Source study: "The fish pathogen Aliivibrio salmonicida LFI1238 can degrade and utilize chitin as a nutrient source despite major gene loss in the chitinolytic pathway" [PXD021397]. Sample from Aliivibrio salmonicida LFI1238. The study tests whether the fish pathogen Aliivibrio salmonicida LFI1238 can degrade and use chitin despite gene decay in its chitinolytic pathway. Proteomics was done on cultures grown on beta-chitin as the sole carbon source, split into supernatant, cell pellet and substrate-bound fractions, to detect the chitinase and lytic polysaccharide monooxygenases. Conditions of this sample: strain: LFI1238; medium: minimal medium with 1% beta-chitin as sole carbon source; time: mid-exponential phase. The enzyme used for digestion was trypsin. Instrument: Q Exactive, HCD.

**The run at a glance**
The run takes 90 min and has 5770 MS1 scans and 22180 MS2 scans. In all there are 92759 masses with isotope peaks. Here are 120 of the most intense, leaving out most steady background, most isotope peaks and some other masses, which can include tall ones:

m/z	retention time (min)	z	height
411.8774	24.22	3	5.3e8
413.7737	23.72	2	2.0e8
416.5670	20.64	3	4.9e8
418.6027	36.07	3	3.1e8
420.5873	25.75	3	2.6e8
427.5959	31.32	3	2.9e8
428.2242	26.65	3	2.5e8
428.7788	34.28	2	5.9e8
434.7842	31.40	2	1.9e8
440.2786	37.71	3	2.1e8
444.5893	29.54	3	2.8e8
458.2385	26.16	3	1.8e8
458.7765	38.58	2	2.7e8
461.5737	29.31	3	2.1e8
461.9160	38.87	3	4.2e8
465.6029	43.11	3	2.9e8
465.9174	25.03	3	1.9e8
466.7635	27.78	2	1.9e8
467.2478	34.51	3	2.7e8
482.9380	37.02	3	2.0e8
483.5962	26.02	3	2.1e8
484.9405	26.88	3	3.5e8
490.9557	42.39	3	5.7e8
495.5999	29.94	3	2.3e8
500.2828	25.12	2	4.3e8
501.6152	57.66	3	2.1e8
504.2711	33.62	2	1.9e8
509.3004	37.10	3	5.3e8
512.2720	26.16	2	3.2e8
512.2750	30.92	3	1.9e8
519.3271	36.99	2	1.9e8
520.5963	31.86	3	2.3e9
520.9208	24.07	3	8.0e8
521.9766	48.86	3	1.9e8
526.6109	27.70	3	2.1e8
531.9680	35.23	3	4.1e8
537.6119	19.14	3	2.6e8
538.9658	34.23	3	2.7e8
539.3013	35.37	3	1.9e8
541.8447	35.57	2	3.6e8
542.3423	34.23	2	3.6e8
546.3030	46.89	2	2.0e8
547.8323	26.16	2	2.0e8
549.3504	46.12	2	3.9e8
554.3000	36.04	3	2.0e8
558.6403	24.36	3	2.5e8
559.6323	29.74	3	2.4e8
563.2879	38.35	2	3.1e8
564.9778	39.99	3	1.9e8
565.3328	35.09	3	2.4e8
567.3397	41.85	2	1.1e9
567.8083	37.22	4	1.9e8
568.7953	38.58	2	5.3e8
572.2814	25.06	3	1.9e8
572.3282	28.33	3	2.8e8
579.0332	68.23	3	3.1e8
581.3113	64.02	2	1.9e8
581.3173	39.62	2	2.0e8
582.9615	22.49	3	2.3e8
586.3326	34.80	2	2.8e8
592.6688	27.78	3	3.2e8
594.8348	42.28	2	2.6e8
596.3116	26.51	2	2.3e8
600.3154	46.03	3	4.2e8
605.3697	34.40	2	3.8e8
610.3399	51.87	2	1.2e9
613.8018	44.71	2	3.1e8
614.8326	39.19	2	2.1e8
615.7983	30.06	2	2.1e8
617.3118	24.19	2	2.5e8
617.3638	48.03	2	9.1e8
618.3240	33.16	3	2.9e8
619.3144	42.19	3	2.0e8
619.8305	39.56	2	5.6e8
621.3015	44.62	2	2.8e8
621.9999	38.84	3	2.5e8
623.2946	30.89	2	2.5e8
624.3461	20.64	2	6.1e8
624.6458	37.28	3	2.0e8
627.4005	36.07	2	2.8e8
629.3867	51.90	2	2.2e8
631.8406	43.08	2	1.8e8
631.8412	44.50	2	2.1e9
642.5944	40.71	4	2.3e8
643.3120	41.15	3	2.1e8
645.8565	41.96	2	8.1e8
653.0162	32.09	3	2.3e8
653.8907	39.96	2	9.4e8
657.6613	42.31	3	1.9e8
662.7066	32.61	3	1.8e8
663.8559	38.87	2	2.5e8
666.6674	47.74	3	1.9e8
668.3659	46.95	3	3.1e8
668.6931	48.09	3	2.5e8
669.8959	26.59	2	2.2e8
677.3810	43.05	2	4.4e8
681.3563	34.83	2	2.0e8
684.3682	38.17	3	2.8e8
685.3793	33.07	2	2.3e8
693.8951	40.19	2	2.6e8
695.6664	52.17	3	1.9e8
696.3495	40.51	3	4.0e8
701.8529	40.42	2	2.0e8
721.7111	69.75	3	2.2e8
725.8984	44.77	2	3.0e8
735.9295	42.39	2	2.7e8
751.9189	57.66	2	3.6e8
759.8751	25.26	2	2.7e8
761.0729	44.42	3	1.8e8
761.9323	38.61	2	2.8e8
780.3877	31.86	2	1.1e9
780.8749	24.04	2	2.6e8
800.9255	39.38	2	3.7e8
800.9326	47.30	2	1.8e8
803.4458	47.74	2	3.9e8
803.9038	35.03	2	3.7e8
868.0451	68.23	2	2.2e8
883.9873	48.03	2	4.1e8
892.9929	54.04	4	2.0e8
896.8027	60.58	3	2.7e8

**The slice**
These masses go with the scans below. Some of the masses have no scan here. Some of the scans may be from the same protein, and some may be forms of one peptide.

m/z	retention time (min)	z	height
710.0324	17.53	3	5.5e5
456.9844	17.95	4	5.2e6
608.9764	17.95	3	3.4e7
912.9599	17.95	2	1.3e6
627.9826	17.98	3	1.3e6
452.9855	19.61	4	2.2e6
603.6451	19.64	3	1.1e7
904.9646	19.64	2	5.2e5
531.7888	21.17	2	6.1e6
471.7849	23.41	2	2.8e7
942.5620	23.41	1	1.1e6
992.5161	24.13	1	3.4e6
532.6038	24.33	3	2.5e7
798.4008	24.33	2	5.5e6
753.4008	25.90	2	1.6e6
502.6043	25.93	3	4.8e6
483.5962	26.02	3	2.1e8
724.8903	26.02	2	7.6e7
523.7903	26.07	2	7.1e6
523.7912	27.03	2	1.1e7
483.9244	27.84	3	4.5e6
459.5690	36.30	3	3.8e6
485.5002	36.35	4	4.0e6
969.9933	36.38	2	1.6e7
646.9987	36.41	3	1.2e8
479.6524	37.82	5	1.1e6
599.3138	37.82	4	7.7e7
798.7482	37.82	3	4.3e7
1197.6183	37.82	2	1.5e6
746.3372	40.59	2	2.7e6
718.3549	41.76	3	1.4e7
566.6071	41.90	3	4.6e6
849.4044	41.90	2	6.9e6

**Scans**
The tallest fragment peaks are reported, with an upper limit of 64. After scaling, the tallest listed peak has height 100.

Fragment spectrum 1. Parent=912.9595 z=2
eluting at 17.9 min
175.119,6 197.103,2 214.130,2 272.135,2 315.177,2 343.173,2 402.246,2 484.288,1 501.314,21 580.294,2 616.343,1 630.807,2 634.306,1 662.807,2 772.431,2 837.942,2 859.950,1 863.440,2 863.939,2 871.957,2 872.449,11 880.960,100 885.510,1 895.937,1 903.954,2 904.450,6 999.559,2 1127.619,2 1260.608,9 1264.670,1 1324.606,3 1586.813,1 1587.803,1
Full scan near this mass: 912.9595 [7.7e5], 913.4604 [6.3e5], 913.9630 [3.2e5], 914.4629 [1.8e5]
Best hit: GREM(+15.99)AHQNIGVDVLNR - 99%
From: Translation initiation factor IF-3 (infC, B6EN33)
Labelled peaks: 175.119 = y1, 197.103 = b2-NH3, 214.130 = b2, 272.135 = y2-NH3, 315.177 = a3, 343.173 = b3, 402.246 = y3, 484.288 = y4-NH3, 501.314 = y4, 616.343 = y5, 634.306 = b6-CH4SO, 662.807 = b12 2+, 772.431 = y7, 880.960 = parent-CH4SO 2+, 885.510 = y8, 903.954 = parent-H2O 2+, 904.450 = parent-NH3 2+, 999.559 = y9, 1127.619 = y10, 1260.608 = b12-CH4SO, 1264.670 = y11, 1324.606 = b12, 1586.813 = b15-CH4SO, 1587.803 = b15-CH4SO isotope

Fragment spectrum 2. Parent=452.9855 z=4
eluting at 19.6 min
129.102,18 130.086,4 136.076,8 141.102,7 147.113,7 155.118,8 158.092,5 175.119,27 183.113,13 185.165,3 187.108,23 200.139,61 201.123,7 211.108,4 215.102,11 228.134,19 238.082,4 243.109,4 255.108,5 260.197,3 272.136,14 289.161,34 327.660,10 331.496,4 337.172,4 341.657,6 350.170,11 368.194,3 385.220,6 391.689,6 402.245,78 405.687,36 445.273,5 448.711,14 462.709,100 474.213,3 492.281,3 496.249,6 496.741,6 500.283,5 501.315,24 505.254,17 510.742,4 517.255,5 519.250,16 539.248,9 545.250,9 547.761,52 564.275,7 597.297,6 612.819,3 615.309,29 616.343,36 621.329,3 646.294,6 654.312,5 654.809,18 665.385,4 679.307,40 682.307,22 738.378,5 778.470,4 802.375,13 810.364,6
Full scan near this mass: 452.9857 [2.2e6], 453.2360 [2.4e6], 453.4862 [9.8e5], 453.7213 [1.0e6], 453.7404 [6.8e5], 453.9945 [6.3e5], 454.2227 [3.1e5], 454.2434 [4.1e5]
Compared with scan 1, this peptide measures about 15.99 Da lighter. Shared peaks include that scan's y1, y3, y4 and y5. Shifted by that mass, divided by the ion's charge: that scan's b12 2+ to 654.809.
Best hit: GREMAHQNIGVDVLNR - 99%
From: Translation initiation factor IF-3 (infC, B6EN33)
Labelled peaks: 158.092 = y1-NH3, 175.119 = y1, 187.108 = int. VD-CO, 200.139 = int. NI-CO, 215.102 = int. VD, 228.134 = int. NI, 243.109 = int. QN, 272.136 = y2-NH3, 289.161 = y2, 341.657 = b6 2+, 385.220 = y3-NH3, 402.245 = y3, 405.687 = b7 2+, 462.709 = b8 2+, 474.213 = b4, 500.283 = y9 2+, 501.315 = y4, 510.742 = b9-NH3 2+, 517.255 = a5, 519.250 = b9 2+, 539.248 = b10-NH3 2+, 545.250 = b5, 547.761 = b10 2+, 597.297 = b11 2+, 616.343 = y5, 646.294 = b12-NH3 2+, 654.312 = a6, 654.809 = b12 2+, 682.307 = b6, 810.364 = b7

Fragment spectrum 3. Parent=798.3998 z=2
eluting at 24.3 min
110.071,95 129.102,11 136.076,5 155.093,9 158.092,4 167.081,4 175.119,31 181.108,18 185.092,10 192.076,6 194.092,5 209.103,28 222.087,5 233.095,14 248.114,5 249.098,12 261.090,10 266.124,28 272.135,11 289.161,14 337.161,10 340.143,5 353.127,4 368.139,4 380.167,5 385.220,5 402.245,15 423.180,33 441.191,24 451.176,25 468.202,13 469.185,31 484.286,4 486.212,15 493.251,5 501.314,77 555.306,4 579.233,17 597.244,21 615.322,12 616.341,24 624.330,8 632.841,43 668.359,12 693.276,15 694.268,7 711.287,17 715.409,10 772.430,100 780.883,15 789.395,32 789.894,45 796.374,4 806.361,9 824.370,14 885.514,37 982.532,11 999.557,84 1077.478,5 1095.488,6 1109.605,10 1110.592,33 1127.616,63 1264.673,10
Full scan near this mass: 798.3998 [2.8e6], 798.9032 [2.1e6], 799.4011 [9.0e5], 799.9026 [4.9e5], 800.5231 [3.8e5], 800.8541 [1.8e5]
Against scan 2, the neutral mass is about 213.13 Da lighter. The peaks in common include scan 2's y1, y2, y3, y4 and y5. Moved by the same mass: scan 2's b4 to 261.090 (b2 here), b6 to 469.185 (b4 here), b7 to 597.244 (b5 here).
Best hit: EMAHQNIGVDVLNR - 99%
From: Translation initiation factor IF-3 (infC, B6EN33)
Labelled peaks: 110.071 = H immonium, 158.092 = y1-NH3, 175.119 = y1, 181.108 = int. AH-CO, 209.103 = int. AH, 233.095 = a2, 261.090 = b2, 266.124 = int. HQ, 272.135 = y2-NH3, 289.161 = y2, 337.161 = int. AHQ, 340.143 = int. MAH, 380.167 = int. HQN, 385.220 = y3-NH3, 402.245 = y3, 441.191 = a4, 451.176 = b4-H2O, 468.202 = int. MAHQ, 469.185 = b4, 484.286 = y4-NH3, 493.251 = int. HQNI, 501.314 = y4, 555.306 = y10-H2O 2+, 579.233 = b5-H2O, 597.244 = b5, 616.341 = y5, 624.330 = y11-NH3 2+, 632.841 = y11 2+, 668.359 = y12 2+, 693.276 = b6-H2O, 711.287 = b6, 715.409 = y6, 772.430 = y7, 789.395 = parent-H2O 2+, 789.894 = parent-NH3 2+, 796.374 = a7, 806.361 = b7-H2O, 824.370 = b7, 885.514 = y8, 982.532 = y9-NH3, 999.557 = y9, 1077.478 = b10-H2O, 1095.488 = b10, 1109.605 = y10-H2O, 1110.592 = y10-NH3, 1127.616 = y10, 1264.673 = y11

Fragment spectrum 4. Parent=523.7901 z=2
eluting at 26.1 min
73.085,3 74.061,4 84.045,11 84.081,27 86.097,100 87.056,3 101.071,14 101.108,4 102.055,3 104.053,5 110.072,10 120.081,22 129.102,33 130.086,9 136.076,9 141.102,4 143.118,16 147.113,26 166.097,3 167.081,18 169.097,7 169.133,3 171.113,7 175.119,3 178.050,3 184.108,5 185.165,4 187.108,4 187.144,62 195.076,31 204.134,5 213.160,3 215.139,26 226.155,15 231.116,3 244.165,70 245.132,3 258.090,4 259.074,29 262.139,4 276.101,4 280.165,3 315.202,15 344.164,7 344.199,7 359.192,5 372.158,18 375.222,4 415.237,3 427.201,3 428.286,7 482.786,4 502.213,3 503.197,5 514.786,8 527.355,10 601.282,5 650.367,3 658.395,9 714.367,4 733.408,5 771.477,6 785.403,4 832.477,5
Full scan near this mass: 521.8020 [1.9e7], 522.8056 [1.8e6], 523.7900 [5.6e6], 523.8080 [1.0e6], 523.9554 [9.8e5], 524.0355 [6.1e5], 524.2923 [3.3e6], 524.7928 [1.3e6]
Best hit: QM(+15.99)IMVLAPK - 99%
From: Translation initiation factor IF-3 (infC, B6EN33)
Labelled peaks: 84.045 = Q-NH3 immonium, 84.081 = K-NH3 immonium, 86.097 = L/I immonium, 101.071 = a1, 101.108 = K immonium, 104.053 = M immonium, 129.102 = y1-H2O, 130.086 = y1-NH3, 141.102 = int. AP-CO, 147.113 = y1, 169.097 = int. AP, 185.165 = int. VL-CO, 213.160 = int. VL, 226.155 = y2-H2O, 231.116 = int. MV, 244.165 = y2, 245.132 = int. IM, 258.090 = b2-H2O, 259.074 = b2-NH3, 276.101 = b2, 315.202 = y3, 344.199 = int. IMV, 372.158 = b3-NH3, 415.237 = int. MVLA, 428.286 = y4, 502.213 = b4-H2O, 503.197 = b4-NH3, 514.786 = parent-H2O 2+, 527.355 = y5, 601.282 = b5-H2O, 658.395 = y6, 714.367 = b6-H2O, 771.477 = y7, 785.403 = b7-H2O

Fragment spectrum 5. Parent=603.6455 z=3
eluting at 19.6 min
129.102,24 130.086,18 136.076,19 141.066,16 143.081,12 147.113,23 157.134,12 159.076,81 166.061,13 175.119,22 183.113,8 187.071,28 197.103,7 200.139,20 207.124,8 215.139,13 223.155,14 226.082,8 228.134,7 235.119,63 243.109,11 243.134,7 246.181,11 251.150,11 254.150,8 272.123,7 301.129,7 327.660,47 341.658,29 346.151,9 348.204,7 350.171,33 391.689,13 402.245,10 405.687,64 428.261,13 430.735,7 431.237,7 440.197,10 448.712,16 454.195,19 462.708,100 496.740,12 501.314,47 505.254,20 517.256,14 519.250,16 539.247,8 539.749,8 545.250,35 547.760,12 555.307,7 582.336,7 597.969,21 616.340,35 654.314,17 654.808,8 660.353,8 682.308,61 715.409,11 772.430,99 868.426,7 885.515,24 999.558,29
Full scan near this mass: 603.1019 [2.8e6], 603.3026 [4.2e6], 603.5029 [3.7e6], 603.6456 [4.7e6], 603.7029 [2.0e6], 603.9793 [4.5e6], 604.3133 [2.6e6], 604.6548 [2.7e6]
Same neutral mass as scan 2, at another charge and at about the same time. Recurring here: scan 2's b8 2+, b9 2+, b10 2+, b12 2+, y1, y3, y4 and y5.
Best hit: GREMAHQNIGVDVLNR - 99%
From: Translation initiation factor IF-3 (infC, B6EN33)
Labelled peaks: 175.119 = y1, 197.103 = b2-NH3, 200.139 = int. NI-CO, 228.134 = int. NI, 243.109 = int. QN, 272.123 = int. GVD, 341.658 = b6 2+, 402.245 = y3, 405.687 = b7 2+, 454.195 = b8-NH3 2+, 462.708 = b8 2+, 501.314 = y4, 517.256 = a5, 519.250 = b9 2+, 539.247 = b10-NH3 2+, 539.749 = b10-NH3 2+ isotope, 545.250 = b5, 547.760 = b10 2+, 555.307 = y10-H2O 2+, 597.969 = parent-NH3 3+, 616.340 = y5, 654.314 = a6, 654.808 = b12 2+, 682.308 = b6, 715.409 = y6, 772.430 = y7, 885.515 = y8, 999.558 = y9

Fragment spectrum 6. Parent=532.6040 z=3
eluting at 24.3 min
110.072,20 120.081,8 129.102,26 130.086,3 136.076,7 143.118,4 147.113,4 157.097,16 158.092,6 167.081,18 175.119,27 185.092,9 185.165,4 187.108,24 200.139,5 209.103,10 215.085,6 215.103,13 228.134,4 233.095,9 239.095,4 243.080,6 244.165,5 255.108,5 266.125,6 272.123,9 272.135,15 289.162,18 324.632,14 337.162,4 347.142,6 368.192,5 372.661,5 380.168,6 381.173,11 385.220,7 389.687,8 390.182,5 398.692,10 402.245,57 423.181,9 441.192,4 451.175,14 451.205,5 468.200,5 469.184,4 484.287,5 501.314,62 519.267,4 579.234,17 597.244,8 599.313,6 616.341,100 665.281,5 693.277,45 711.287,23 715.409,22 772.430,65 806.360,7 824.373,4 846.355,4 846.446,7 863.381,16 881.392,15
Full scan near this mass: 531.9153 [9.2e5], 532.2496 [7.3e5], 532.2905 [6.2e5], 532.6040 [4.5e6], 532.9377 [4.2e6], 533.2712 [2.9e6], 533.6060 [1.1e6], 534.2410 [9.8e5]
Same neutral mass as scan 3, at another charge and at about the same time. Shared peaks include that scan's b7, y1, y2, y3, y4, y5, y6 and y7.
Best hit: EMAHQNIGVDVLNR - 99%
From: Translation initiation factor IF-3 (infC, B6EN33)
Labelled peaks: 110.072 = H immonium, 129.102 = int. GV-CO, 157.097 = int. GV, 158.092 = y1-NH3, 175.119 = y1, 187.108 = int. VD-CO, 200.139 = int. NI-CO, 209.103 = int. AH, 215.103 = int. VD, 228.134 = int. NI, 233.095 = a2, 243.080 = b2-H2O, 266.125 = int. HQ, 272.123 = int. GVD, 272.135 = y2-NH3, 289.162 = y2, 337.162 = int. AHQ, 347.142 = b6-H2O 2+, 380.168 = int. HQN, 385.220 = y3-NH3, 402.245 = y3, 441.192 = a4, 451.175 = b4-H2O, 451.205 = int. AHQN, 468.200 = int. MAHQ, 469.184 = b4, 484.287 = y4-NH3, 501.314 = y4, 579.234 = b5-H2O, 597.244 = b5, 599.313 = y5-NH3, 616.341 = y5, 693.277 = b6-H2O, 711.287 = b6, 715.409 = y6, 772.430 = y7, 806.360 = b7-H2O, 824.373 = b7, 863.381 = b8-H2O, 881.392 = b8

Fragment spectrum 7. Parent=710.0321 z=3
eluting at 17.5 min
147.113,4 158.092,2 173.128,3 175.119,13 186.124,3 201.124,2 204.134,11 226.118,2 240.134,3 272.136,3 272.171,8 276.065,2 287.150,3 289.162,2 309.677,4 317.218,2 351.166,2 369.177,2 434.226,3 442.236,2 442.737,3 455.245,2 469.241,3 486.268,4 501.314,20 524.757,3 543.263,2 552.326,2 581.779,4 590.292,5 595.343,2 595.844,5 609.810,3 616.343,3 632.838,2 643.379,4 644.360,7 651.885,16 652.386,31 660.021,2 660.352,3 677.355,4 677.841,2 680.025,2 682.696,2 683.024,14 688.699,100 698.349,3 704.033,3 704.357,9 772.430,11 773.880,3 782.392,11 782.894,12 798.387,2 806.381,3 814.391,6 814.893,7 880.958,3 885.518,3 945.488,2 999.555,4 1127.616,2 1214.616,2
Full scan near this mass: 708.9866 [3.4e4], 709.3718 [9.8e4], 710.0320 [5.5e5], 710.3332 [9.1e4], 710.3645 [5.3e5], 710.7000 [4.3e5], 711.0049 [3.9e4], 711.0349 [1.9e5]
Relative to scan 1, this peptide measures about 303.17 Da heavier. The peaks in common include that scan's y1, y4, y5, y7, y8, y9 and y10. Moved by the same mass, divided by the ion's charge: that scan's b12 2+ to 814.391 (b14 2+ here).
Best hit: FRGREM(+15.99)AHQNIGVDVLNR - 99%
From: Translation initiation factor IF-3 (infC, B6EN33)
Labelled peaks: 158.092 = y1-NH3, 175.119 = y1, 272.136 = y2-NH3, 287.150 = b2-NH3, 289.162 = y2, 501.314 = y4, 616.343 = y5, 632.838 = y11 2+, 688.699 = parent-CH4SO 3+, 704.033 = parent-H2O 3+, 704.357 = parent-NH3 3+, 772.430 = y7, 814.391 = b14 2+, 814.893 = b14 2+ isotope, 885.518 = y8, 999.555 = y9, 1127.616 = y10

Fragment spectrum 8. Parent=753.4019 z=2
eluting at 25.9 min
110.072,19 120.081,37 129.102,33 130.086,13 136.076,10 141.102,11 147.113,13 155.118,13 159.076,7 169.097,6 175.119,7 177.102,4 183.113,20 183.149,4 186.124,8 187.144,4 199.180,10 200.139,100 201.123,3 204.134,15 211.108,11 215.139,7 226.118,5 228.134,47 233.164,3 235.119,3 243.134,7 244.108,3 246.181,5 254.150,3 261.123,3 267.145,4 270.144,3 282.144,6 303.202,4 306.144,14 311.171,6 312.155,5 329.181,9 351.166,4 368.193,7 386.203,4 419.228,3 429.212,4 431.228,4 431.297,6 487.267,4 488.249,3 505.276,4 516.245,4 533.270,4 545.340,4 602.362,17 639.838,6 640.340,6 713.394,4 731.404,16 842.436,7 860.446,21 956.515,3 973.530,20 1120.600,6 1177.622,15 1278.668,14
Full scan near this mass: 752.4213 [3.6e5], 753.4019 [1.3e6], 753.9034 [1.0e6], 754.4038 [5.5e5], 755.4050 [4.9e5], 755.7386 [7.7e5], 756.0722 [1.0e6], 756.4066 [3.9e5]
Best hit: NLTGFLEEGNK(+57.02)VK - 70% or other - 30%
From: Translation initiation factor IF-3 (infC, B6EN33), if the peptide is right
Labelled peaks: 120.081 = F immonium, 129.102 = y1-H2O, 130.086 = y1-NH3, 147.113 = y1, 159.076 = int. TG, 187.144 = int. LT-CO, 200.139 = a2, 211.108 = b2-NH3, 215.139 = int. LT, 228.134 = b2, 243.134 = int. LE, 246.181 = y2, 306.144 = int. TGF, 311.171 = b3-H2O, 312.155 = b3-NH3, 329.181 = b3, 368.193 = b4-H2O, 386.203 = b4, 419.228 = int. LTGF, 431.297 = y3, 487.267 = y8 2+, 505.276 = a5, 516.245 = b5-NH3, 533.270 = b5, 545.340 = y4, 602.362 = y5, 639.838 = y11 2+, 640.340 = y11 2+ isotope, 713.394 = y6-H2O, 731.404 = y6, 842.436 = y7-H2O, 860.446 = y7, 973.530 = y8, 1120.600 = y9, 1177.622 = y10, 1278.668 = y11

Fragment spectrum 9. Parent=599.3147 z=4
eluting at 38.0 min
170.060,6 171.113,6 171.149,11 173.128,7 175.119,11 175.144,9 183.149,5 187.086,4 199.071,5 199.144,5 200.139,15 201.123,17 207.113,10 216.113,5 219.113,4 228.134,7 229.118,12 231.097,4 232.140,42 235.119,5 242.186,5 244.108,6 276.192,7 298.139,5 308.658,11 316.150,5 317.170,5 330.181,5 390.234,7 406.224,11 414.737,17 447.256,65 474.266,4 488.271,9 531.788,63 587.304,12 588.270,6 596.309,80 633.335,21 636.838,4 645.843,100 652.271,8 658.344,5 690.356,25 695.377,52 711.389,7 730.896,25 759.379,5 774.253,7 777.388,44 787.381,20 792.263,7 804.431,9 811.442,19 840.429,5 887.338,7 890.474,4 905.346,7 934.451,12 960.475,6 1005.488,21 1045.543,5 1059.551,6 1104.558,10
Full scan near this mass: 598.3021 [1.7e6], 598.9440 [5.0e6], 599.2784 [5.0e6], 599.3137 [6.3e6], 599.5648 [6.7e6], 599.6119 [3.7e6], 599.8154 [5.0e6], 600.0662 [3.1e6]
Best hit: LKADTEEFAVVESFPTRIEGR - 99%
From: Translation initiation factor IF-3 (infC, B6EN33)
Labelled peaks: 171.113 = int. AV, 171.149 = int. VV-CO, 175.119 = y1, 199.144 = int. VV, 200.139 = int. KA, 201.123 = int. VE-CO, 219.113 = int. FA, 229.118 = int. VE, 231.097 = int. TE, 232.140 = y2, 242.186 = b2, 298.139 = int. VES-H2O, 316.150 = int. VES, 406.224 = y7-NH3 2+, 414.737 = y7 2+, 474.266 = y4, 488.271 = y8 2+, 531.788 = y9 2+, 587.304 = y10-H2O 2+, 596.309 = y10 2+, 636.838 = y11-H2O 2+, 645.843 = y11 2+, 658.344 = b6, 695.377 = y12 2+, 730.896 = y13 2+, 787.381 = b7, 804.431 = y14 2+, 811.442 = y7-NH3, 934.451 = b8, 1005.488 = b9, 1045.543 = y9-NH3, 1104.558 = b10

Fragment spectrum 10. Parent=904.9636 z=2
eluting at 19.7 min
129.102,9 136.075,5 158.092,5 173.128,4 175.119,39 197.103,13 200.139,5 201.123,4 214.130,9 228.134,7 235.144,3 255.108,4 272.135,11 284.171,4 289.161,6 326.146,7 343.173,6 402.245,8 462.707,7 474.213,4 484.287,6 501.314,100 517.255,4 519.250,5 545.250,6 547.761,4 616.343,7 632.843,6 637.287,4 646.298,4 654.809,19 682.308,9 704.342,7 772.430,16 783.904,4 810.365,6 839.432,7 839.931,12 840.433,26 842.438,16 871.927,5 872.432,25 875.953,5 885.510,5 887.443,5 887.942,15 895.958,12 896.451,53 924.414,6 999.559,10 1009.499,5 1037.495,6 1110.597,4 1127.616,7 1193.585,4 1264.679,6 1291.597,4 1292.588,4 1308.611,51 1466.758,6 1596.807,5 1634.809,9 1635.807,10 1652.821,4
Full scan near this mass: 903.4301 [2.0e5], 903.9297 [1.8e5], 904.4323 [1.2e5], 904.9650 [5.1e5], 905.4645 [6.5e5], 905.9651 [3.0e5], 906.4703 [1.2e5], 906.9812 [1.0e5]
Same neutral mass as scan 2, in a different charge state and at about the same time. Shared peaks include scan 2's b9 2+, b10 2+, b12 2+, y1, y2, y3, y4 and y5.
Best hit: GREMAHQNIGVDVLNR - 99%
From: Translation initiation factor IF-3 (infC, B6EN33)
Labelled peaks: 158.092 = y1-NH3, 175.119 = y1, 197.103 = b2-NH3, 200.139 = int. NI-CO, 214.130 = b2, 228.134 = int. NI, 272.135 = y2-NH3, 289.161 = y2, 326.146 = b3-NH3, 343.173 = b3, 402.245 = y3, 462.707 = b8 2+, 474.213 = b4, 484.287 = y4-NH3, 501.314 = y4, 517.255 = a5, 519.250 = b9 2+, 545.250 = b5, 547.761 = b10 2+, 616.343 = y5, 632.843 = y11 2+, 646.298 = b12-NH3 2+, 654.809 = b12 2+, 682.308 = b6, 704.342 = b13 2+, 772.430 = y7, 810.365 = b7, 885.510 = y8, 895.958 = parent-H2O 2+, 896.451 = parent-NH3 2+, 924.414 = b8, 999.559 = y9, 1009.499 = a9, 1037.495 = b9, 1110.597 = y10-NH3, 1127.616 = y10, 1193.585 = b11, 1264.679 = y11, 1308.611 = b12, 1466.758 = y13, 1634.809 = b15, 1635.807 = b15 isotope

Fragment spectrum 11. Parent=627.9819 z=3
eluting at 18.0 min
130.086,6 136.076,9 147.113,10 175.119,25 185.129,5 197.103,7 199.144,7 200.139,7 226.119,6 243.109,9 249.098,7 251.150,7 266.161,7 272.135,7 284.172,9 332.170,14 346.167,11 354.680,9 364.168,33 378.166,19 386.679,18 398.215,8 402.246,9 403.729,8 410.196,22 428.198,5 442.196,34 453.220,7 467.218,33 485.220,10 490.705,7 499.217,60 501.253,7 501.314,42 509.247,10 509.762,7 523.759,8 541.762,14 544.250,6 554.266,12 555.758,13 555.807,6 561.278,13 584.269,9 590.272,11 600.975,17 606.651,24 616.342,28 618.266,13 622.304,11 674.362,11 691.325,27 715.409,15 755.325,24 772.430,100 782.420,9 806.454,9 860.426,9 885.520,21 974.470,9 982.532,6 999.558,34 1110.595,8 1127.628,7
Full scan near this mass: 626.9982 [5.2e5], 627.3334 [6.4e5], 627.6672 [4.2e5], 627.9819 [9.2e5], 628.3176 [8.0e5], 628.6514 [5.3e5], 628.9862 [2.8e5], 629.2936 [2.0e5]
Best hit: (+57.02)-GREM(+15.99)AHQNIGVDVLNR - 35% or GRE(+57.02)M(+15.99)AHQNIGVDVLNR - 20% or GREM(+15.99)AH(+57.02)QNIGVDVLNR - 5% or other - 40%
From: Translation initiation factor IF-3 (infC, B6EN33), if the peptide is right
Labelled peaks (top candidate): 175.119 = y1, 243.109 = int. QN, 272.135 = y2-NH3, 378.166 = b6 2+, 402.246 = y3, 442.196 = b7 2+, 490.705 = b8-NH3 2+, 499.217 = b8 2+, 501.314 = y4, 554.266 = b5-CH4SO, 555.758 = b9 2+, 584.269 = b10 2+, 590.272 = a5, 606.651 = parent-CH4SO 3+, 616.342 = y5, 618.266 = b5, 622.304 = parent-NH3 3+, 691.325 = b6-CH4SO, 715.409 = y6, 755.325 = b6, 772.430 = y7, 885.520 = y8, 982.532 = y9-NH3, 999.558 = y9, 1110.595 = y10-NH3

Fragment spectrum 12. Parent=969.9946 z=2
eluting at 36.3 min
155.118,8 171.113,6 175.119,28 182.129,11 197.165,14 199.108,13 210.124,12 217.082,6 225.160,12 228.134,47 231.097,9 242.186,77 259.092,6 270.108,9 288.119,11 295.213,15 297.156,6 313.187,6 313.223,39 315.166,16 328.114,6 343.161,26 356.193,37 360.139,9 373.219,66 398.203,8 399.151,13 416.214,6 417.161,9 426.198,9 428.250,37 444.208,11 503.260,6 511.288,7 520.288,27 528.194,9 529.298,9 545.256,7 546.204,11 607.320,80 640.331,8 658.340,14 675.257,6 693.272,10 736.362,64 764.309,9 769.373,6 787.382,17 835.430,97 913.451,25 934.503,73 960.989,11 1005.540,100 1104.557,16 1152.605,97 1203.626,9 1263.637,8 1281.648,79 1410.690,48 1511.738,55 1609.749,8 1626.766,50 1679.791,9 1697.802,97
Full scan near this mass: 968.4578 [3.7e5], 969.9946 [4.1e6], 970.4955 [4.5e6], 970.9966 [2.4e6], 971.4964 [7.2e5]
Compared with scan 9, this peptide measures about 455.26 Da lighter. Recurring here: scan 9's b2, b6, b7, b10 and y1.
Best hit: LKADTEEFAVVESFPTR - 99%
From: Translation initiation factor IF-3 (infC, B6EN33)
Labelled peaks: 171.113 = int. AV, 175.119 = y1, 199.108 = int. PT, 217.082 = int. DT, 225.160 = b2-NH3, 231.097 = int. TE, 242.186 = b2, 259.092 = int. EE, 270.108 = int. ADT-H2O, 288.119 = int. ADT, 295.213 = b3-H2O, 313.223 = b3, 315.166 = int. KAD, 356.193 = y3-NH3, 360.139 = int. TEE, 373.219 = y3, 416.214 = int. KADT, 417.161 = int. ADTE, 428.250 = b4, 503.260 = y4-NH3, 511.288 = b5-H2O, 520.288 = y4, 529.298 = b5, 607.320 = y5, 640.331 = b6-H2O, 658.340 = b6, 736.362 = y6, 769.373 = b7-H2O, 787.382 = b7, 835.430 = y7, 913.451 = y16 2+, 934.503 = y8, 960.989 = parent-H2O 2+, 1005.540 = y9, 1104.557 = b10, 1152.605 = y10, 1203.626 = b11, 1263.637 = y11-H2O, 1281.648 = y11, 1410.690 = y12, 1511.738 = y13, 1609.749 = y14-NH3, 1626.766 = y14, 1679.791 = y15-H2O, 1697.802 = y15

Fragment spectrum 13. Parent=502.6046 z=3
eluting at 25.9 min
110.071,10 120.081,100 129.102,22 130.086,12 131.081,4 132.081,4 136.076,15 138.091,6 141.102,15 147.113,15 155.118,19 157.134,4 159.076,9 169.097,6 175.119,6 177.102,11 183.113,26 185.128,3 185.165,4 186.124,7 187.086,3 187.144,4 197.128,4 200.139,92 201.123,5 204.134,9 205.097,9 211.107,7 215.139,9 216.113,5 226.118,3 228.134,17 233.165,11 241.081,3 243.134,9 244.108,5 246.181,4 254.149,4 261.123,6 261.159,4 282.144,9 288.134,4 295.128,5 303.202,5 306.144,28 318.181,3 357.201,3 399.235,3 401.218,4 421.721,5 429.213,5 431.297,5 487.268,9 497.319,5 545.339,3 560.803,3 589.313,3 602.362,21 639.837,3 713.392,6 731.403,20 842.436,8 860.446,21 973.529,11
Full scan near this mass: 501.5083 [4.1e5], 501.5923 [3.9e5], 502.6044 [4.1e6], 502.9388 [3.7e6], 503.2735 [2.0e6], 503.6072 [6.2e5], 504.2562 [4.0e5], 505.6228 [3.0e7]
Best hit: NLTGFLEEGNK(+57.02)VK - 70% or other - 30%
From: Translation initiation factor IF-3 (infC, B6EN33), if the peptide is right
Labelled peaks: 120.081 = F immonium, 129.102 = y1-H2O, 130.086 = y1-NH3, 131.081 = int. TG-CO, 147.113 = y1, 159.076 = int. TG, 177.102 = int. GF-CO, 187.144 = int. LT-CO, 197.128 = int. LT-H2O, 200.139 = a2, 205.097 = int. GF, 211.107 = b2-NH3, 215.139 = int. LT, 228.134 = b2, 233.165 = int. FL-CO, 243.134 = int. LE, 246.181 = y2, 261.159 = int. FL, 288.134 = int. TGF-H2O, 306.144 = int. TGF, 318.181 = int. GFL, 357.201 = y6-H2O 2+, 399.235 = int. NK(+57.02)V, 421.721 = y7-H2O 2+, 431.297 = y3, 487.268 = y8 2+, 545.339 = y4, 560.803 = y9 2+, 589.313 = y10 2+, 602.362 = y5, 639.837 = y11 2+, 713.392 = y6-H2O, 731.403 = y6, 842.436 = y7-H2O, 860.446 = y7, 973.529 = y8

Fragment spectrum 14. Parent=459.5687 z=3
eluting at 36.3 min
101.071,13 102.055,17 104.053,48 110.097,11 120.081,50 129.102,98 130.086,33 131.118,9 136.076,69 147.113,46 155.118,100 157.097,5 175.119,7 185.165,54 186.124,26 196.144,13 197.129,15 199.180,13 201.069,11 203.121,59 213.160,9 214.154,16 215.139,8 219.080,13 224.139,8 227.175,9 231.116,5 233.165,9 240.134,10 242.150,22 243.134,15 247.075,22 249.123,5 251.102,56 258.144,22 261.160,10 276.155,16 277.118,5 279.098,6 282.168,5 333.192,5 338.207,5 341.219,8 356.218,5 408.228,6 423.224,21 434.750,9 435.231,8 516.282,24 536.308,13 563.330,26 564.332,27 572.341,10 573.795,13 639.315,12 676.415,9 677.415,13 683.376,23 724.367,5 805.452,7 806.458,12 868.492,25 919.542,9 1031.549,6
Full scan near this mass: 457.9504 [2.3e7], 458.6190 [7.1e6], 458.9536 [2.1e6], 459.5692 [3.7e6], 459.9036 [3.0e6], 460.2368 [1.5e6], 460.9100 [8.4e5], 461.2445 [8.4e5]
Best hit: VMDYGKFLFEK - 99%
From: Translation initiation factor IF-3 (infC, B6EN33)
Labelled peaks: 102.055 = E immonium, 104.053 = M immonium, 120.081 = F immonium, 129.102 = y1-H2O, 130.086 = y1-NH3, 136.076 = Y immonium, 147.113 = y1, 203.121 = a2, 231.116 = b2, 258.144 = y2-H2O, 276.155 = y2, 333.192 = int. GKF, 408.228 = int. FLF, 423.224 = y3, 434.750 = y7 2+, 516.282 = y8 2+, 536.308 = y4, 573.795 = y9 2+, 639.315 = y10 2+, 683.376 = y5, 868.492 = y7, 1031.549 = y8

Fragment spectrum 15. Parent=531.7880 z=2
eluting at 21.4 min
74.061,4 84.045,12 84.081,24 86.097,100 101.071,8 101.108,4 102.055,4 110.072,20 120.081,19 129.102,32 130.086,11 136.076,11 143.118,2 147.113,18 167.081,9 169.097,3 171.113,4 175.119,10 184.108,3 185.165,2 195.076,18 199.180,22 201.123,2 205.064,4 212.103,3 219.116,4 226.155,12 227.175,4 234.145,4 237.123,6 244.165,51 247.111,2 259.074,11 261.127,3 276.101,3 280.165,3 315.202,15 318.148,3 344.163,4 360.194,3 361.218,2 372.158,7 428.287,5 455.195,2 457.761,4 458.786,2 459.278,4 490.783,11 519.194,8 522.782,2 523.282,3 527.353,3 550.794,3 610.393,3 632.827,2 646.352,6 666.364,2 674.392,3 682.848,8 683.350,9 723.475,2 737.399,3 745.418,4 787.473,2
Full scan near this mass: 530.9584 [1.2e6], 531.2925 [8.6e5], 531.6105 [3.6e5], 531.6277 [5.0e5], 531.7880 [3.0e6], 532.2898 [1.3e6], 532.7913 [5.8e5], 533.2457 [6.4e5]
Compared with scan 4, the neutral mass is about 16.00 Da heavier. Recurring here: that scan's b2, y1, y2, y3, y4 and y5. Shifted by that mass: scan 4's y6 to 674.392, y7 to 787.473.
Best hit: QM(+15.99)IM(+15.99)VLAPK - 99%
From: Translation initiation factor IF-3 (infC, B6EN33)
Labelled peaks: 84.045 = Q-NH3 immonium, 84.081 = K-NH3 immonium, 86.097 = L/I immonium, 101.071 = a1, 101.108 = K immonium, 129.102 = y1-H2O, 130.086 = y1-NH3, 147.113 = y1, 169.097 = int. AP, 212.103 = b2-CH4SO, 219.116 = int. M(+15.99)V-CO, 226.155 = y2-H2O, 244.165 = y2, 247.111 = int. M(+15.99)V, 259.074 = b2-NH3, 261.127 = int. M(+15.99)I, 276.101 = b2, 315.202 = y3, 360.194 = int. IM(+15.99)V, 372.158 = b3-NH3, 428.287 = y4, 519.194 = b4-NH3, 522.782 = parent-H2O 2+, 523.282 = parent-H2O 2+ isotope, 527.353 = y5, 610.393 = y6-CH4SO, 674.392 = y6, 723.475 = y7-CH4SO, 787.473 = y7

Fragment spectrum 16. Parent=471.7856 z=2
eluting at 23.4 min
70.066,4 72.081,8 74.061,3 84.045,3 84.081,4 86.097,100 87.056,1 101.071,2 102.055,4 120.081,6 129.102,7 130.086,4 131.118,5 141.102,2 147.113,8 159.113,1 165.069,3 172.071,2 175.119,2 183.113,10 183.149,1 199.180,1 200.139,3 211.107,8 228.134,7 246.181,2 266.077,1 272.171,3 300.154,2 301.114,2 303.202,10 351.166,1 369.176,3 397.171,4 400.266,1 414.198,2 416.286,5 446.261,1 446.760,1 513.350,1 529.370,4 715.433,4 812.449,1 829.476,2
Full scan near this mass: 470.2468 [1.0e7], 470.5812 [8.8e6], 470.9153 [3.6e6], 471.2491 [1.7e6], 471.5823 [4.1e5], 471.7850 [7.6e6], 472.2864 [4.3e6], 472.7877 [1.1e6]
Best hit: LNGEIIGVK - 99%
From: Translation initiation factor IF-3 (infC, B6EN33)
Labelled peaks: 72.081 = V immonium, 84.045 = E-H2O immonium, 84.081 = K-NH3 immonium, 86.097 = L/I immonium, 87.056 = N immonium, 102.055 = E immonium, 129.102 = y1-H2O, 130.086 = y1-NH3, 147.113 = y1, 172.071 = int. NG, 200.139 = a2, 211.107 = b2-NH3, 228.134 = b2, 246.181 = y2, 300.154 = int. GEI, 301.114 = int. NGE, 303.202 = y3, 397.171 = b4-NH3, 414.198 = b4, 416.286 = y4, 529.370 = y5, 715.433 = y7, 812.449 = y8-NH3, 829.476 = y8

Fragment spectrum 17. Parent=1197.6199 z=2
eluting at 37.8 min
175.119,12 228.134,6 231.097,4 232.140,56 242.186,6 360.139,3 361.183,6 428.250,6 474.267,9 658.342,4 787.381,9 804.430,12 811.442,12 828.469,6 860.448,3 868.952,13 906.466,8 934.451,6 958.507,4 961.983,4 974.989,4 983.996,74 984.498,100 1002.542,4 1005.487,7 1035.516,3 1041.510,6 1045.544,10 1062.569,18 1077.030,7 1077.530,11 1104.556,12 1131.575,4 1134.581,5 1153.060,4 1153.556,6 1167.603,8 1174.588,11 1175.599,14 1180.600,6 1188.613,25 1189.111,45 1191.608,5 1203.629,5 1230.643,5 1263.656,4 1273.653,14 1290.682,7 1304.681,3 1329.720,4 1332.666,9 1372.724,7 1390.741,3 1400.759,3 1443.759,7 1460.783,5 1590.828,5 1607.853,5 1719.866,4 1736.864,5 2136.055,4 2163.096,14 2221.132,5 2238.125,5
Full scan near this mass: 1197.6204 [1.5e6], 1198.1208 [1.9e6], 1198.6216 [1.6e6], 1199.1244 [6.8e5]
Same neutral mass as scan 9, at another charge and at about the same time. The peaks in common include that scan's b7, b8, b9, b10, y1, y2, y4 and y14 2+.
Best hit: LKADTEEFAVVESFPTRIEGR - 99%
From: Translation initiation factor IF-3 (infC, B6EN33)
Labelled peaks: 175.119 = y1, 231.097 = int. TE, 232.140 = y2, 242.186 = b2, 360.139 = int. TEE, 361.183 = y3, 428.250 = b4, 474.267 = y4, 658.342 = b6, 787.381 = b7, 804.430 = y14 2+, 811.442 = y7-NH3, 828.469 = y7, 868.952 = y15 2+, 934.451 = b8, 958.507 = y8-NH3, 974.989 = y17-H2O 2+, 983.996 = y17 2+, 984.498 = y17 2+ isotope, 1005.487 = b9, 1041.510 = y18 2+, 1045.544 = y9-NH3, 1062.569 = y9, 1077.030 = y19 2+, 1077.530 = y19 2+ isotope, 1104.556 = b10, 1174.588 = y10-NH3, 1175.599 = y10-NH3 isotope, 1188.613 = parent-H2O 2+, 1189.111 = parent-NH3 2+, 1191.608 = y10, 1203.629 = b11, 1273.653 = y11-NH3, 1290.682 = y11, 1304.681 = a12, 1332.666 = b12, 1372.724 = y12-NH3, 1443.759 = y13-NH3, 1460.783 = y13, 1590.828 = y14-NH3, 1607.853 = y14, 1719.866 = y15-NH3, 2163.096 = b19

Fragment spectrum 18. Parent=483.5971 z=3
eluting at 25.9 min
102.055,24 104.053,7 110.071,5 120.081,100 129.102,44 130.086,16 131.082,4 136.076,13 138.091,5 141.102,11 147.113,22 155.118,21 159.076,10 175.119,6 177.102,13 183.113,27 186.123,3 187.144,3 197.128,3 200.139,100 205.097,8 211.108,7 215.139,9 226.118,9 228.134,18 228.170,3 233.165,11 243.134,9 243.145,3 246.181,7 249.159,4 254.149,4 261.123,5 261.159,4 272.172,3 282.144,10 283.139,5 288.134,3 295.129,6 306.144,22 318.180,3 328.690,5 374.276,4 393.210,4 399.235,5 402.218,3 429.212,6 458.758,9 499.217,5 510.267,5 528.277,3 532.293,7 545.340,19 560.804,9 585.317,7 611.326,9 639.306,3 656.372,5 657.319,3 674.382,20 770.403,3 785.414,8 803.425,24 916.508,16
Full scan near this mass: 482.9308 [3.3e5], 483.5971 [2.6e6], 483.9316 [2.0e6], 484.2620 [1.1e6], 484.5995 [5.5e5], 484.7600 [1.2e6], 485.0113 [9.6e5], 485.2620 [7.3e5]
Best hit: NLTGFLEEGNKVK - 99%
From: Translation initiation factor IF-3 (infC, B6EN33)
Labelled peaks: 102.055 = E immonium, 120.081 = F immonium, 129.102 = y1-H2O, 130.086 = y1-NH3, 131.082 = int. TG-CO, 147.113 = y1, 159.076 = int. TG, 177.102 = int. GF-CO, 187.144 = int. LT-CO, 197.128 = int. LT-H2O, 200.139 = a2, 205.097 = int. GF, 211.108 = b2-NH3, 215.139 = int. LT, 228.134 = b2, 228.170 = y2-H2O, 233.165 = int. FL-CO, 243.134 = int. LE, 243.145 = int. NK, 246.181 = y2, 261.159 = int. FL, 288.134 = int. TGF-H2O, 306.144 = int. TGF, 318.180 = int. GFL, 328.690 = y6-H2O 2+, 374.276 = y3, 393.210 = y7-H2O 2+, 399.235 = int. GNKV, 402.218 = y7 2+, 429.212 = int. EGNK, 458.758 = y8 2+, 532.293 = y9 2+, 545.340 = y5, 560.804 = y10 2+, 611.326 = y11 2+, 656.372 = y6-H2O, 674.382 = y6, 785.414 = y7-H2O, 803.425 = y7, 916.508 = y8

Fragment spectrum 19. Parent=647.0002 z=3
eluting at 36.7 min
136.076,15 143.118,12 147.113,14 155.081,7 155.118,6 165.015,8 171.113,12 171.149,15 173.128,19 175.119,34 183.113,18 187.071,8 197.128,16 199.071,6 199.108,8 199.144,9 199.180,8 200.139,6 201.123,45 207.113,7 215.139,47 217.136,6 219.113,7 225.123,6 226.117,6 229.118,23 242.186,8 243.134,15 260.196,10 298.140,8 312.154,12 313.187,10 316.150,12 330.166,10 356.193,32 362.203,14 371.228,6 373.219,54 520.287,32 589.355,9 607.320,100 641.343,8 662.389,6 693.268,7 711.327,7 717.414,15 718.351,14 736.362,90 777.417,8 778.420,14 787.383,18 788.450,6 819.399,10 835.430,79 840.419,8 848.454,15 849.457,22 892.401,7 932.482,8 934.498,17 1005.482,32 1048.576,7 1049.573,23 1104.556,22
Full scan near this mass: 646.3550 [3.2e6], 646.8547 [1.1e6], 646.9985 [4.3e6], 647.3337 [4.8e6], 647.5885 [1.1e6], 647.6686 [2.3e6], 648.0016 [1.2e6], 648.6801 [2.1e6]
The same neutral mass as scan 12, at another charge and at about the same time. The peaks in common include scan 12's b10, y1, y3, y4, y5, y6, y7 and y8.
Best hit: LKADTEEFAVVESFPTR - 99%
From: Translation initiation factor IF-3 (infC, B6EN33)
Labelled peaks: 143.118 = int. AV-CO, 171.113 = int. AV, 171.149 = int. VV-CO, 175.119 = y1, 187.071 = int. AD, 199.108 = int. PT, 199.144 = int. VV, 200.139 = int. KA, 201.123 = int. VE-CO, 219.113 = int. FA, 229.118 = int. VE, 242.186 = b2, 298.140 = int. VES-H2O, 316.150 = int. VES, 356.193 = y3-NH3, 373.219 = y3, 520.287 = y4, 607.320 = y5, 718.351 = y6-H2O, 736.362 = y6, 787.383 = b7, 835.430 = y7, 934.498 = y8, 1005.482 = b9, 1104.556 = b10

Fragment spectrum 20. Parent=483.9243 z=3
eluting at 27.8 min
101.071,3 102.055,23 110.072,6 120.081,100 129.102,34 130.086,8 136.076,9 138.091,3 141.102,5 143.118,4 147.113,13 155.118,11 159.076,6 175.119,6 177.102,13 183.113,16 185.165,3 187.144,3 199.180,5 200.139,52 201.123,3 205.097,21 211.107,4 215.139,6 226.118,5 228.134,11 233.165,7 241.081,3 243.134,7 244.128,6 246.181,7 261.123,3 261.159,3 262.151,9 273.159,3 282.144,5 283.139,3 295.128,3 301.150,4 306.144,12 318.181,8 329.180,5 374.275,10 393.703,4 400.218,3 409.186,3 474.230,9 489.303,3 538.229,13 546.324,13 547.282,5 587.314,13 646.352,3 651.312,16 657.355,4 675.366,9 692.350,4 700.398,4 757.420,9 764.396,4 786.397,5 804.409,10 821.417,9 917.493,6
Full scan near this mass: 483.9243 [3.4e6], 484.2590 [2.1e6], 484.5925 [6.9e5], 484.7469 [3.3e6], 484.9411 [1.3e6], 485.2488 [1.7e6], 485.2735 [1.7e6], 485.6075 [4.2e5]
Relative to scan 18, this peptide measures about 0.98 Da heavier. Recurring here: scan 18's b2, y1, y2 and y3. Shifted by that mass: that scan's y5 to 546.324, y6 to 675.366, y7 to 804.409, y8 to 917.493.
Best hit: NLTGFLEEGN(+0.98)KVK - 98%
From: Translation initiation factor IF-3 (infC, B6EN33)
Labelled peaks: 102.055 = E immonium, 120.081 = F immonium, 129.102 = y1-H2O, 130.086 = y1-NH3, 147.113 = y1, 159.076 = int. TG, 177.102 = int. GF-CO, 187.144 = int. LT-CO, 200.139 = a2, 205.097 = int. GF, 211.107 = b2-NH3, 215.139 = int. LT, 228.134 = b2, 233.165 = int. FL-CO, 243.134 = int. LE, 244.128 = int. N(+0.98)K, 246.181 = y2, 261.159 = int. FL, 301.150 = int. GN(+0.98)K, 306.144 = int. TGF, 318.181 = int. GFL, 329.180 = b3, 374.275 = y3, 393.703 = y7-H2O 2+, 400.218 = int. GN(+0.98)KV, 489.303 = y4, 546.324 = y5, 646.352 = b6, 657.355 = y6-H2O, 675.366 = y6, 786.397 = y7-H2O, 804.409 = y7, 917.493 = y8

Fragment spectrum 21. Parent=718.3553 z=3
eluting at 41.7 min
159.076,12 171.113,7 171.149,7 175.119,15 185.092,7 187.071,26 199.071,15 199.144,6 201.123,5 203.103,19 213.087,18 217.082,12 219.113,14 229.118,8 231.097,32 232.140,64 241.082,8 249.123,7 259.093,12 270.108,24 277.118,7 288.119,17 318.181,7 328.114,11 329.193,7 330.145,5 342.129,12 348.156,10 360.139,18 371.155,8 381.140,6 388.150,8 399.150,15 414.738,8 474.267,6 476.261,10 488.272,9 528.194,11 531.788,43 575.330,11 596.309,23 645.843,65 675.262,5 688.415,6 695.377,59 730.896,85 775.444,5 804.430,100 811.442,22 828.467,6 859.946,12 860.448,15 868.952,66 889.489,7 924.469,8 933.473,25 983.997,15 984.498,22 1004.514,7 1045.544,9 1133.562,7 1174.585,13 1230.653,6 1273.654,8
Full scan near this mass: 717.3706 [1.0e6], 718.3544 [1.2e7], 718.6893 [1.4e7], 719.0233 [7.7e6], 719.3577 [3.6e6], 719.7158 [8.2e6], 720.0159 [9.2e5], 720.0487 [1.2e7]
Against scan 17, the neutral mass is about 241.18 Da lighter. Recurring here: scan 17's y1, y2, y4, y7, y14 2+, y15 2+ and y17 2+. Moved by the same mass: that scan's b4 to 187.071 (b2 here).
Best hit: ADTEEFAVVESFPTRIEGR - 99%
From: Translation initiation factor IF-3 (infC, B6EN33)
Labelled peaks: 159.076 = a2, 171.113 = int. AV, 171.149 = int. VV-CO, 175.119 = y1, 187.071 = b2, 199.071 = int. DT-H2O, 199.144 = int. VV, 201.123 = int. VE-CO, 203.103 = int. TE-CO, 213.087 = int. TE-H2O, 217.082 = int. DT, 219.113 = int. FA, 229.118 = int. VE, 231.097 = int. TE, 232.140 = y2, 241.082 = int. EE-H2O, 249.123 = int. EF-CO, 259.093 = int. EE, 270.108 = b3-H2O, 277.118 = int. EF, 288.119 = b3, 318.181 = int. FAV, 330.145 = int. EFA-H2O, 342.129 = int. TEE-H2O, 348.156 = int. EFA, 360.139 = int. TEE, 399.150 = b4-H2O, 414.738 = y7 2+, 474.267 = y4, 488.272 = y8 2+, 528.194 = b5-H2O, 531.788 = y9 2+, 596.309 = y10 2+, 645.843 = y11 2+, 675.262 = b6-H2O, 695.377 = y12 2+, 730.896 = y13 2+, 804.430 = y14 2+, 811.442 = y7-NH3, 828.467 = y7, 859.946 = y15-H2O 2+, 860.448 = y15-H2O 2+ isotope, 868.952 = y15 2+, 924.469 = y16-H2O 2+, 933.473 = y16 2+, 983.997 = y17 2+, 984.498 = y17 2+ isotope, 1045.544 = y9-NH3, 1174.585 = y10-NH3, 1273.654 = y11-NH3

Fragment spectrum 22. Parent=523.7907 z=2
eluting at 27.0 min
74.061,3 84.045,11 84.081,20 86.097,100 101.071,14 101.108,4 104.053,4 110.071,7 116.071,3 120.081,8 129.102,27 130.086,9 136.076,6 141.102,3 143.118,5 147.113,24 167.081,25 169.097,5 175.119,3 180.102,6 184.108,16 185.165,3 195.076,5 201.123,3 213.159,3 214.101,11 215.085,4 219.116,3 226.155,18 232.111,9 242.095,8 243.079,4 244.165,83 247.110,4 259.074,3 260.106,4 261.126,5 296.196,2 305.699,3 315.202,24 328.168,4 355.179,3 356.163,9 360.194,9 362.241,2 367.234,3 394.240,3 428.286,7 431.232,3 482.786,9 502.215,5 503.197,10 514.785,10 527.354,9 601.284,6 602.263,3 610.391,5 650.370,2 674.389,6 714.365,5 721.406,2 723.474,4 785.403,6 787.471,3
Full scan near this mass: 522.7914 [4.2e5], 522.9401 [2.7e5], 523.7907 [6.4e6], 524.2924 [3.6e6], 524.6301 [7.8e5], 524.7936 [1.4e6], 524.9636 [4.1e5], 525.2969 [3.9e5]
The same precursor as scan 4. A modification may sit on another residue here, which would move the fragments between the two sites. Recurring here: that scan's y1, y2, y3, y4 and y5.
Best hit: QMIM(+15.99)VLAPK - 99%
From: Translation initiation factor IF-3 (infC, B6EN33)
Labelled peaks: 84.045 = Q-NH3 immonium, 84.081 = K-NH3 immonium, 86.097 = L/I immonium, 101.071 = a1, 101.108 = K immonium, 104.053 = M immonium, 129.102 = y1-H2O, 130.086 = y1-NH3, 141.102 = int. AP-CO, 147.113 = y1, 169.097 = int. AP, 185.165 = int. VL-CO, 213.159 = int. VL, 219.116 = int. M(+15.99)V-CO, 226.155 = y2-H2O, 232.111 = a2, 242.095 = b2-H2O, 243.079 = b2-NH3, 244.165 = y2, 247.110 = int. M(+15.99)V, 260.106 = b2, 261.126 = int. IM(+15.99), 315.202 = y3, 355.179 = b3-H2O, 356.163 = b3-NH3, 360.194 = int. IM(+15.99)V, 362.241 = y7-CH4SO 2+, 394.240 = y7 2+, 428.286 = y4, 431.232 = int. M(+15.99)VLA, 502.215 = b4-H2O, 503.197 = b4-NH3, 514.785 = parent-H2O 2+, 527.354 = y5, 601.284 = b5-H2O, 602.263 = b5-NH3, 610.391 = y6-CH4SO, 674.389 = y6, 714.365 = b6-H2O, 723.474 = y7-CH4SO, 785.403 = b7-H2O, 787.471 = y7

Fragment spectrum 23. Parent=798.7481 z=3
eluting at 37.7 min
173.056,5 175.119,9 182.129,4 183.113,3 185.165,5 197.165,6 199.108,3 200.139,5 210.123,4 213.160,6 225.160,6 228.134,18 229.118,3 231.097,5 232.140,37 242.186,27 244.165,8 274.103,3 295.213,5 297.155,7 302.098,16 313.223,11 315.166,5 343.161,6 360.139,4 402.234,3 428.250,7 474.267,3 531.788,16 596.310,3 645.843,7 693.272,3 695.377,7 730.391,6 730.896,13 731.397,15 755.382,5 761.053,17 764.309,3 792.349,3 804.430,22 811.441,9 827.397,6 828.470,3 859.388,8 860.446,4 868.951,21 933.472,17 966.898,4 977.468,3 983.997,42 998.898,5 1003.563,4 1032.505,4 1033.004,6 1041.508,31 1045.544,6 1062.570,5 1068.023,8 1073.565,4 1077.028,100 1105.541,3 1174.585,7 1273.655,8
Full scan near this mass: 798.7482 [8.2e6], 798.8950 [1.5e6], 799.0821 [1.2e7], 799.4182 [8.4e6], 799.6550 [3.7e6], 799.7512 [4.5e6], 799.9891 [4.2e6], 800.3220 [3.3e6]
Same neutral mass as scan 17, at another charge and at about the same time. The peaks in common include that scan's y4, y7, y9, y14 2+, y15 2+, y17 2+, y18 2+ and y19 2+.
Best hit: LKADTEEFAVVESFPTRIEGR - 99%
From: Translation initiation factor IF-3 (infC, B6EN33)
Labelled peaks: 175.119 = y1, 199.108 = int. PT, 200.139 = int. KA, 225.160 = b2-NH3, 229.118 = int. VE, 231.097 = int. TE, 232.140 = y2, 242.186 = b2, 295.213 = b3-H2O, 313.223 = b3, 315.166 = int. KAD, 360.139 = int. TEE, 428.250 = b4, 474.267 = y4, 531.788 = y9 2+, 596.310 = y10 2+, 645.843 = y11 2+, 695.377 = y12 2+, 730.896 = y13 2+, 731.397 = y13 2+ isotope, 761.053 = y20 3+, 804.430 = y14 2+, 811.441 = y7-NH3, 828.470 = y7, 860.446 = y15-NH3 2+, 868.951 = y15 2+, 933.472 = y16 2+, 983.997 = y17 2+, 1032.505 = y18-H2O 2+, 1033.004 = y18-NH3 2+, 1041.508 = y18 2+, 1045.544 = y9-NH3, 1062.570 = y9, 1068.023 = y19-H2O 2+, 1077.028 = y19 2+, 1174.585 = y10-NH3, 1273.655 = y11-NH3

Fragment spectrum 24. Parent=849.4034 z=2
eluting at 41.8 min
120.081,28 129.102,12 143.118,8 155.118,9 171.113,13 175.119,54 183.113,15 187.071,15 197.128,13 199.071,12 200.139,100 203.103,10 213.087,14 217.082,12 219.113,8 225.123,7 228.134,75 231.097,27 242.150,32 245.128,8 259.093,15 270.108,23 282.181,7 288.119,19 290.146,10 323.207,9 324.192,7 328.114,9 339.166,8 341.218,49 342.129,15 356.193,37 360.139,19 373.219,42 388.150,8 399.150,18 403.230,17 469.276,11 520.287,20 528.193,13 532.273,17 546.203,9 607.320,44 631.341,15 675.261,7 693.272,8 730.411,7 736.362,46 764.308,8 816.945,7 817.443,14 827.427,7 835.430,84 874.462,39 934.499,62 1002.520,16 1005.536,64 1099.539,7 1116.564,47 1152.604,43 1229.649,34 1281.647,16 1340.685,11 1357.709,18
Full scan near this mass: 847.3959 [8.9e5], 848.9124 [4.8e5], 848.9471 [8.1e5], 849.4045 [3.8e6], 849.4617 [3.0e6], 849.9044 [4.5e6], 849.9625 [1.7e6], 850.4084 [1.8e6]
Against scan 12, the neutral mass is about 241.18 Da lighter. Shared peaks include that scan's y4, y5, y6, y7, y8, y9, y10 and y11. Moved by the same mass: that scan's b4 to 187.071 (b2 here), b5 to 288.119 (b3 here), b7 to 546.203 (b5 here).
Best hit: ADTEEFAVVESFPTR - 99%
From: Translation initiation factor IF-3 (infC, B6EN33)
Labelled peaks: 120.081 = F immonium, 143.118 = int. AV-CO, 171.113 = int. AV, 175.119 = y1, 187.071 = b2, 199.071 = int. DT-H2O, 203.103 = int. TE-CO, 213.087 = int. TE-H2O, 217.082 = int. DT, 219.113 = int. FA, 231.097 = int. TE, 245.128 = int. FP, 259.093 = int. EE, 270.108 = b3-H2O, 288.119 = b3, 342.129 = int. TEE-H2O, 356.193 = y3-NH3, 360.139 = int. TEE, 373.219 = y3, 399.150 = b4-H2O, 520.287 = y4, 528.193 = b5-H2O, 546.203 = b5, 607.320 = y5, 675.261 = b6-H2O, 693.272 = b6, 736.362 = y6, 764.308 = b7, 835.430 = y7, 934.499 = y8, 1005.536 = y9, 1152.604 = y10, 1281.647 = y11
Looks chimeric with: NLLQLNQGSVVELDR, 2+, precursor 849.46. Ions: 228.134 = b2, 290.146 = y2, 341.218 = b3, 403.230 = y3, 469.276 = b4, 532.273 = y4, 631.341 = y5, 730.411 = y6, 817.443 = y7, 874.462 = y8, 1002.520 = y9, 1116.564 = y10, 1229.649 = y11, 1357.709 = y12

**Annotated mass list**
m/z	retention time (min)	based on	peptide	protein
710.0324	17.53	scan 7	FRGREM(+15.99)AHQNIGVDVLNR	infC
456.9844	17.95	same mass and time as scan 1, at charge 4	GREM(+15.99)AHQNIGVDVLNR	infC
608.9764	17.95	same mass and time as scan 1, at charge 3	GREM(+15.99)AHQNIGVDVLNR	infC
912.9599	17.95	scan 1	GREM(+15.99)AHQNIGVDVLNR	infC
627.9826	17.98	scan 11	(+57.02)-GREM(+15.99)AHQNIGVDVLNR (only a guess)	infC, if the peptide is right
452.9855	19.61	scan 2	GREMAHQNIGVDVLNR	infC
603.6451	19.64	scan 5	GREMAHQNIGVDVLNR	infC
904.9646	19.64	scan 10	GREMAHQNIGVDVLNR	infC
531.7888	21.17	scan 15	QM(+15.99)IM(+15.99)VLAPK	infC
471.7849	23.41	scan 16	LNGEIIGVK	infC
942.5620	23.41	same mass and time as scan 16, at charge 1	LNGEIIGVK	infC
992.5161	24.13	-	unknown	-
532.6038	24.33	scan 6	EMAHQNIGVDVLNR	infC
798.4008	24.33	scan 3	EMAHQNIGVDVLNR	infC
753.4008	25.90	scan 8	NLTGFLEEGNK(+57.02)VK (uncertain)	infC, if the peptide is right
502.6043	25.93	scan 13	NLTGFLEEGNK(+57.02)VK (uncertain)	infC, if the peptide is right
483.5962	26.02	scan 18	NLTGFLEEGNKVK	infC
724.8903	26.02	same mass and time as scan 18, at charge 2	NLTGFLEEGNKVK	infC
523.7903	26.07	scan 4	QM(+15.99)IMVLAPK	infC
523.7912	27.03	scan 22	QMIM(+15.99)VLAPK	infC
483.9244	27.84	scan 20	NLTGFLEEGN(+0.98)KVK	infC
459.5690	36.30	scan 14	VMDYGKFLFEK	infC
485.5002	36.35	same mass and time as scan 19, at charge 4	LKADTEEFAVVESFPTR	infC
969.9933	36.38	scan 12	LKADTEEFAVVESFPTR	infC
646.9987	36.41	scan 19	LKADTEEFAVVESFPTR	infC
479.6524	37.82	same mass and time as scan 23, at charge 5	LKADTEEFAVVESFPTRIEGR	infC
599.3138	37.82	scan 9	LKADTEEFAVVESFPTRIEGR	infC
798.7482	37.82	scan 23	LKADTEEFAVVESFPTRIEGR	infC
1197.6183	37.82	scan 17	LKADTEEFAVVESFPTRIEGR	infC
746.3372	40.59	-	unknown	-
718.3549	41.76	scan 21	ADTEEFAVVESFPTRIEGR	infC
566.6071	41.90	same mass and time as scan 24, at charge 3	ADTEEFAVVESFPTR	infC
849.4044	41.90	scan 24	ADTEEFAVVESFPTR	infC

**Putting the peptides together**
- Scans 1, 2, 3, 4, 5, 6, 7, 9, 10, 12, 14, 15, 16, 17, 18, 19, 20, 21, 22, 23 and 24: 11 peptides of Translation initiation factor IF-3 (infC, B6EN33). These scans cover residues 18-26, 71-81, 117-129 and 134-181 of its 183 residues. Scans 8, 11 and 13 may belong here too.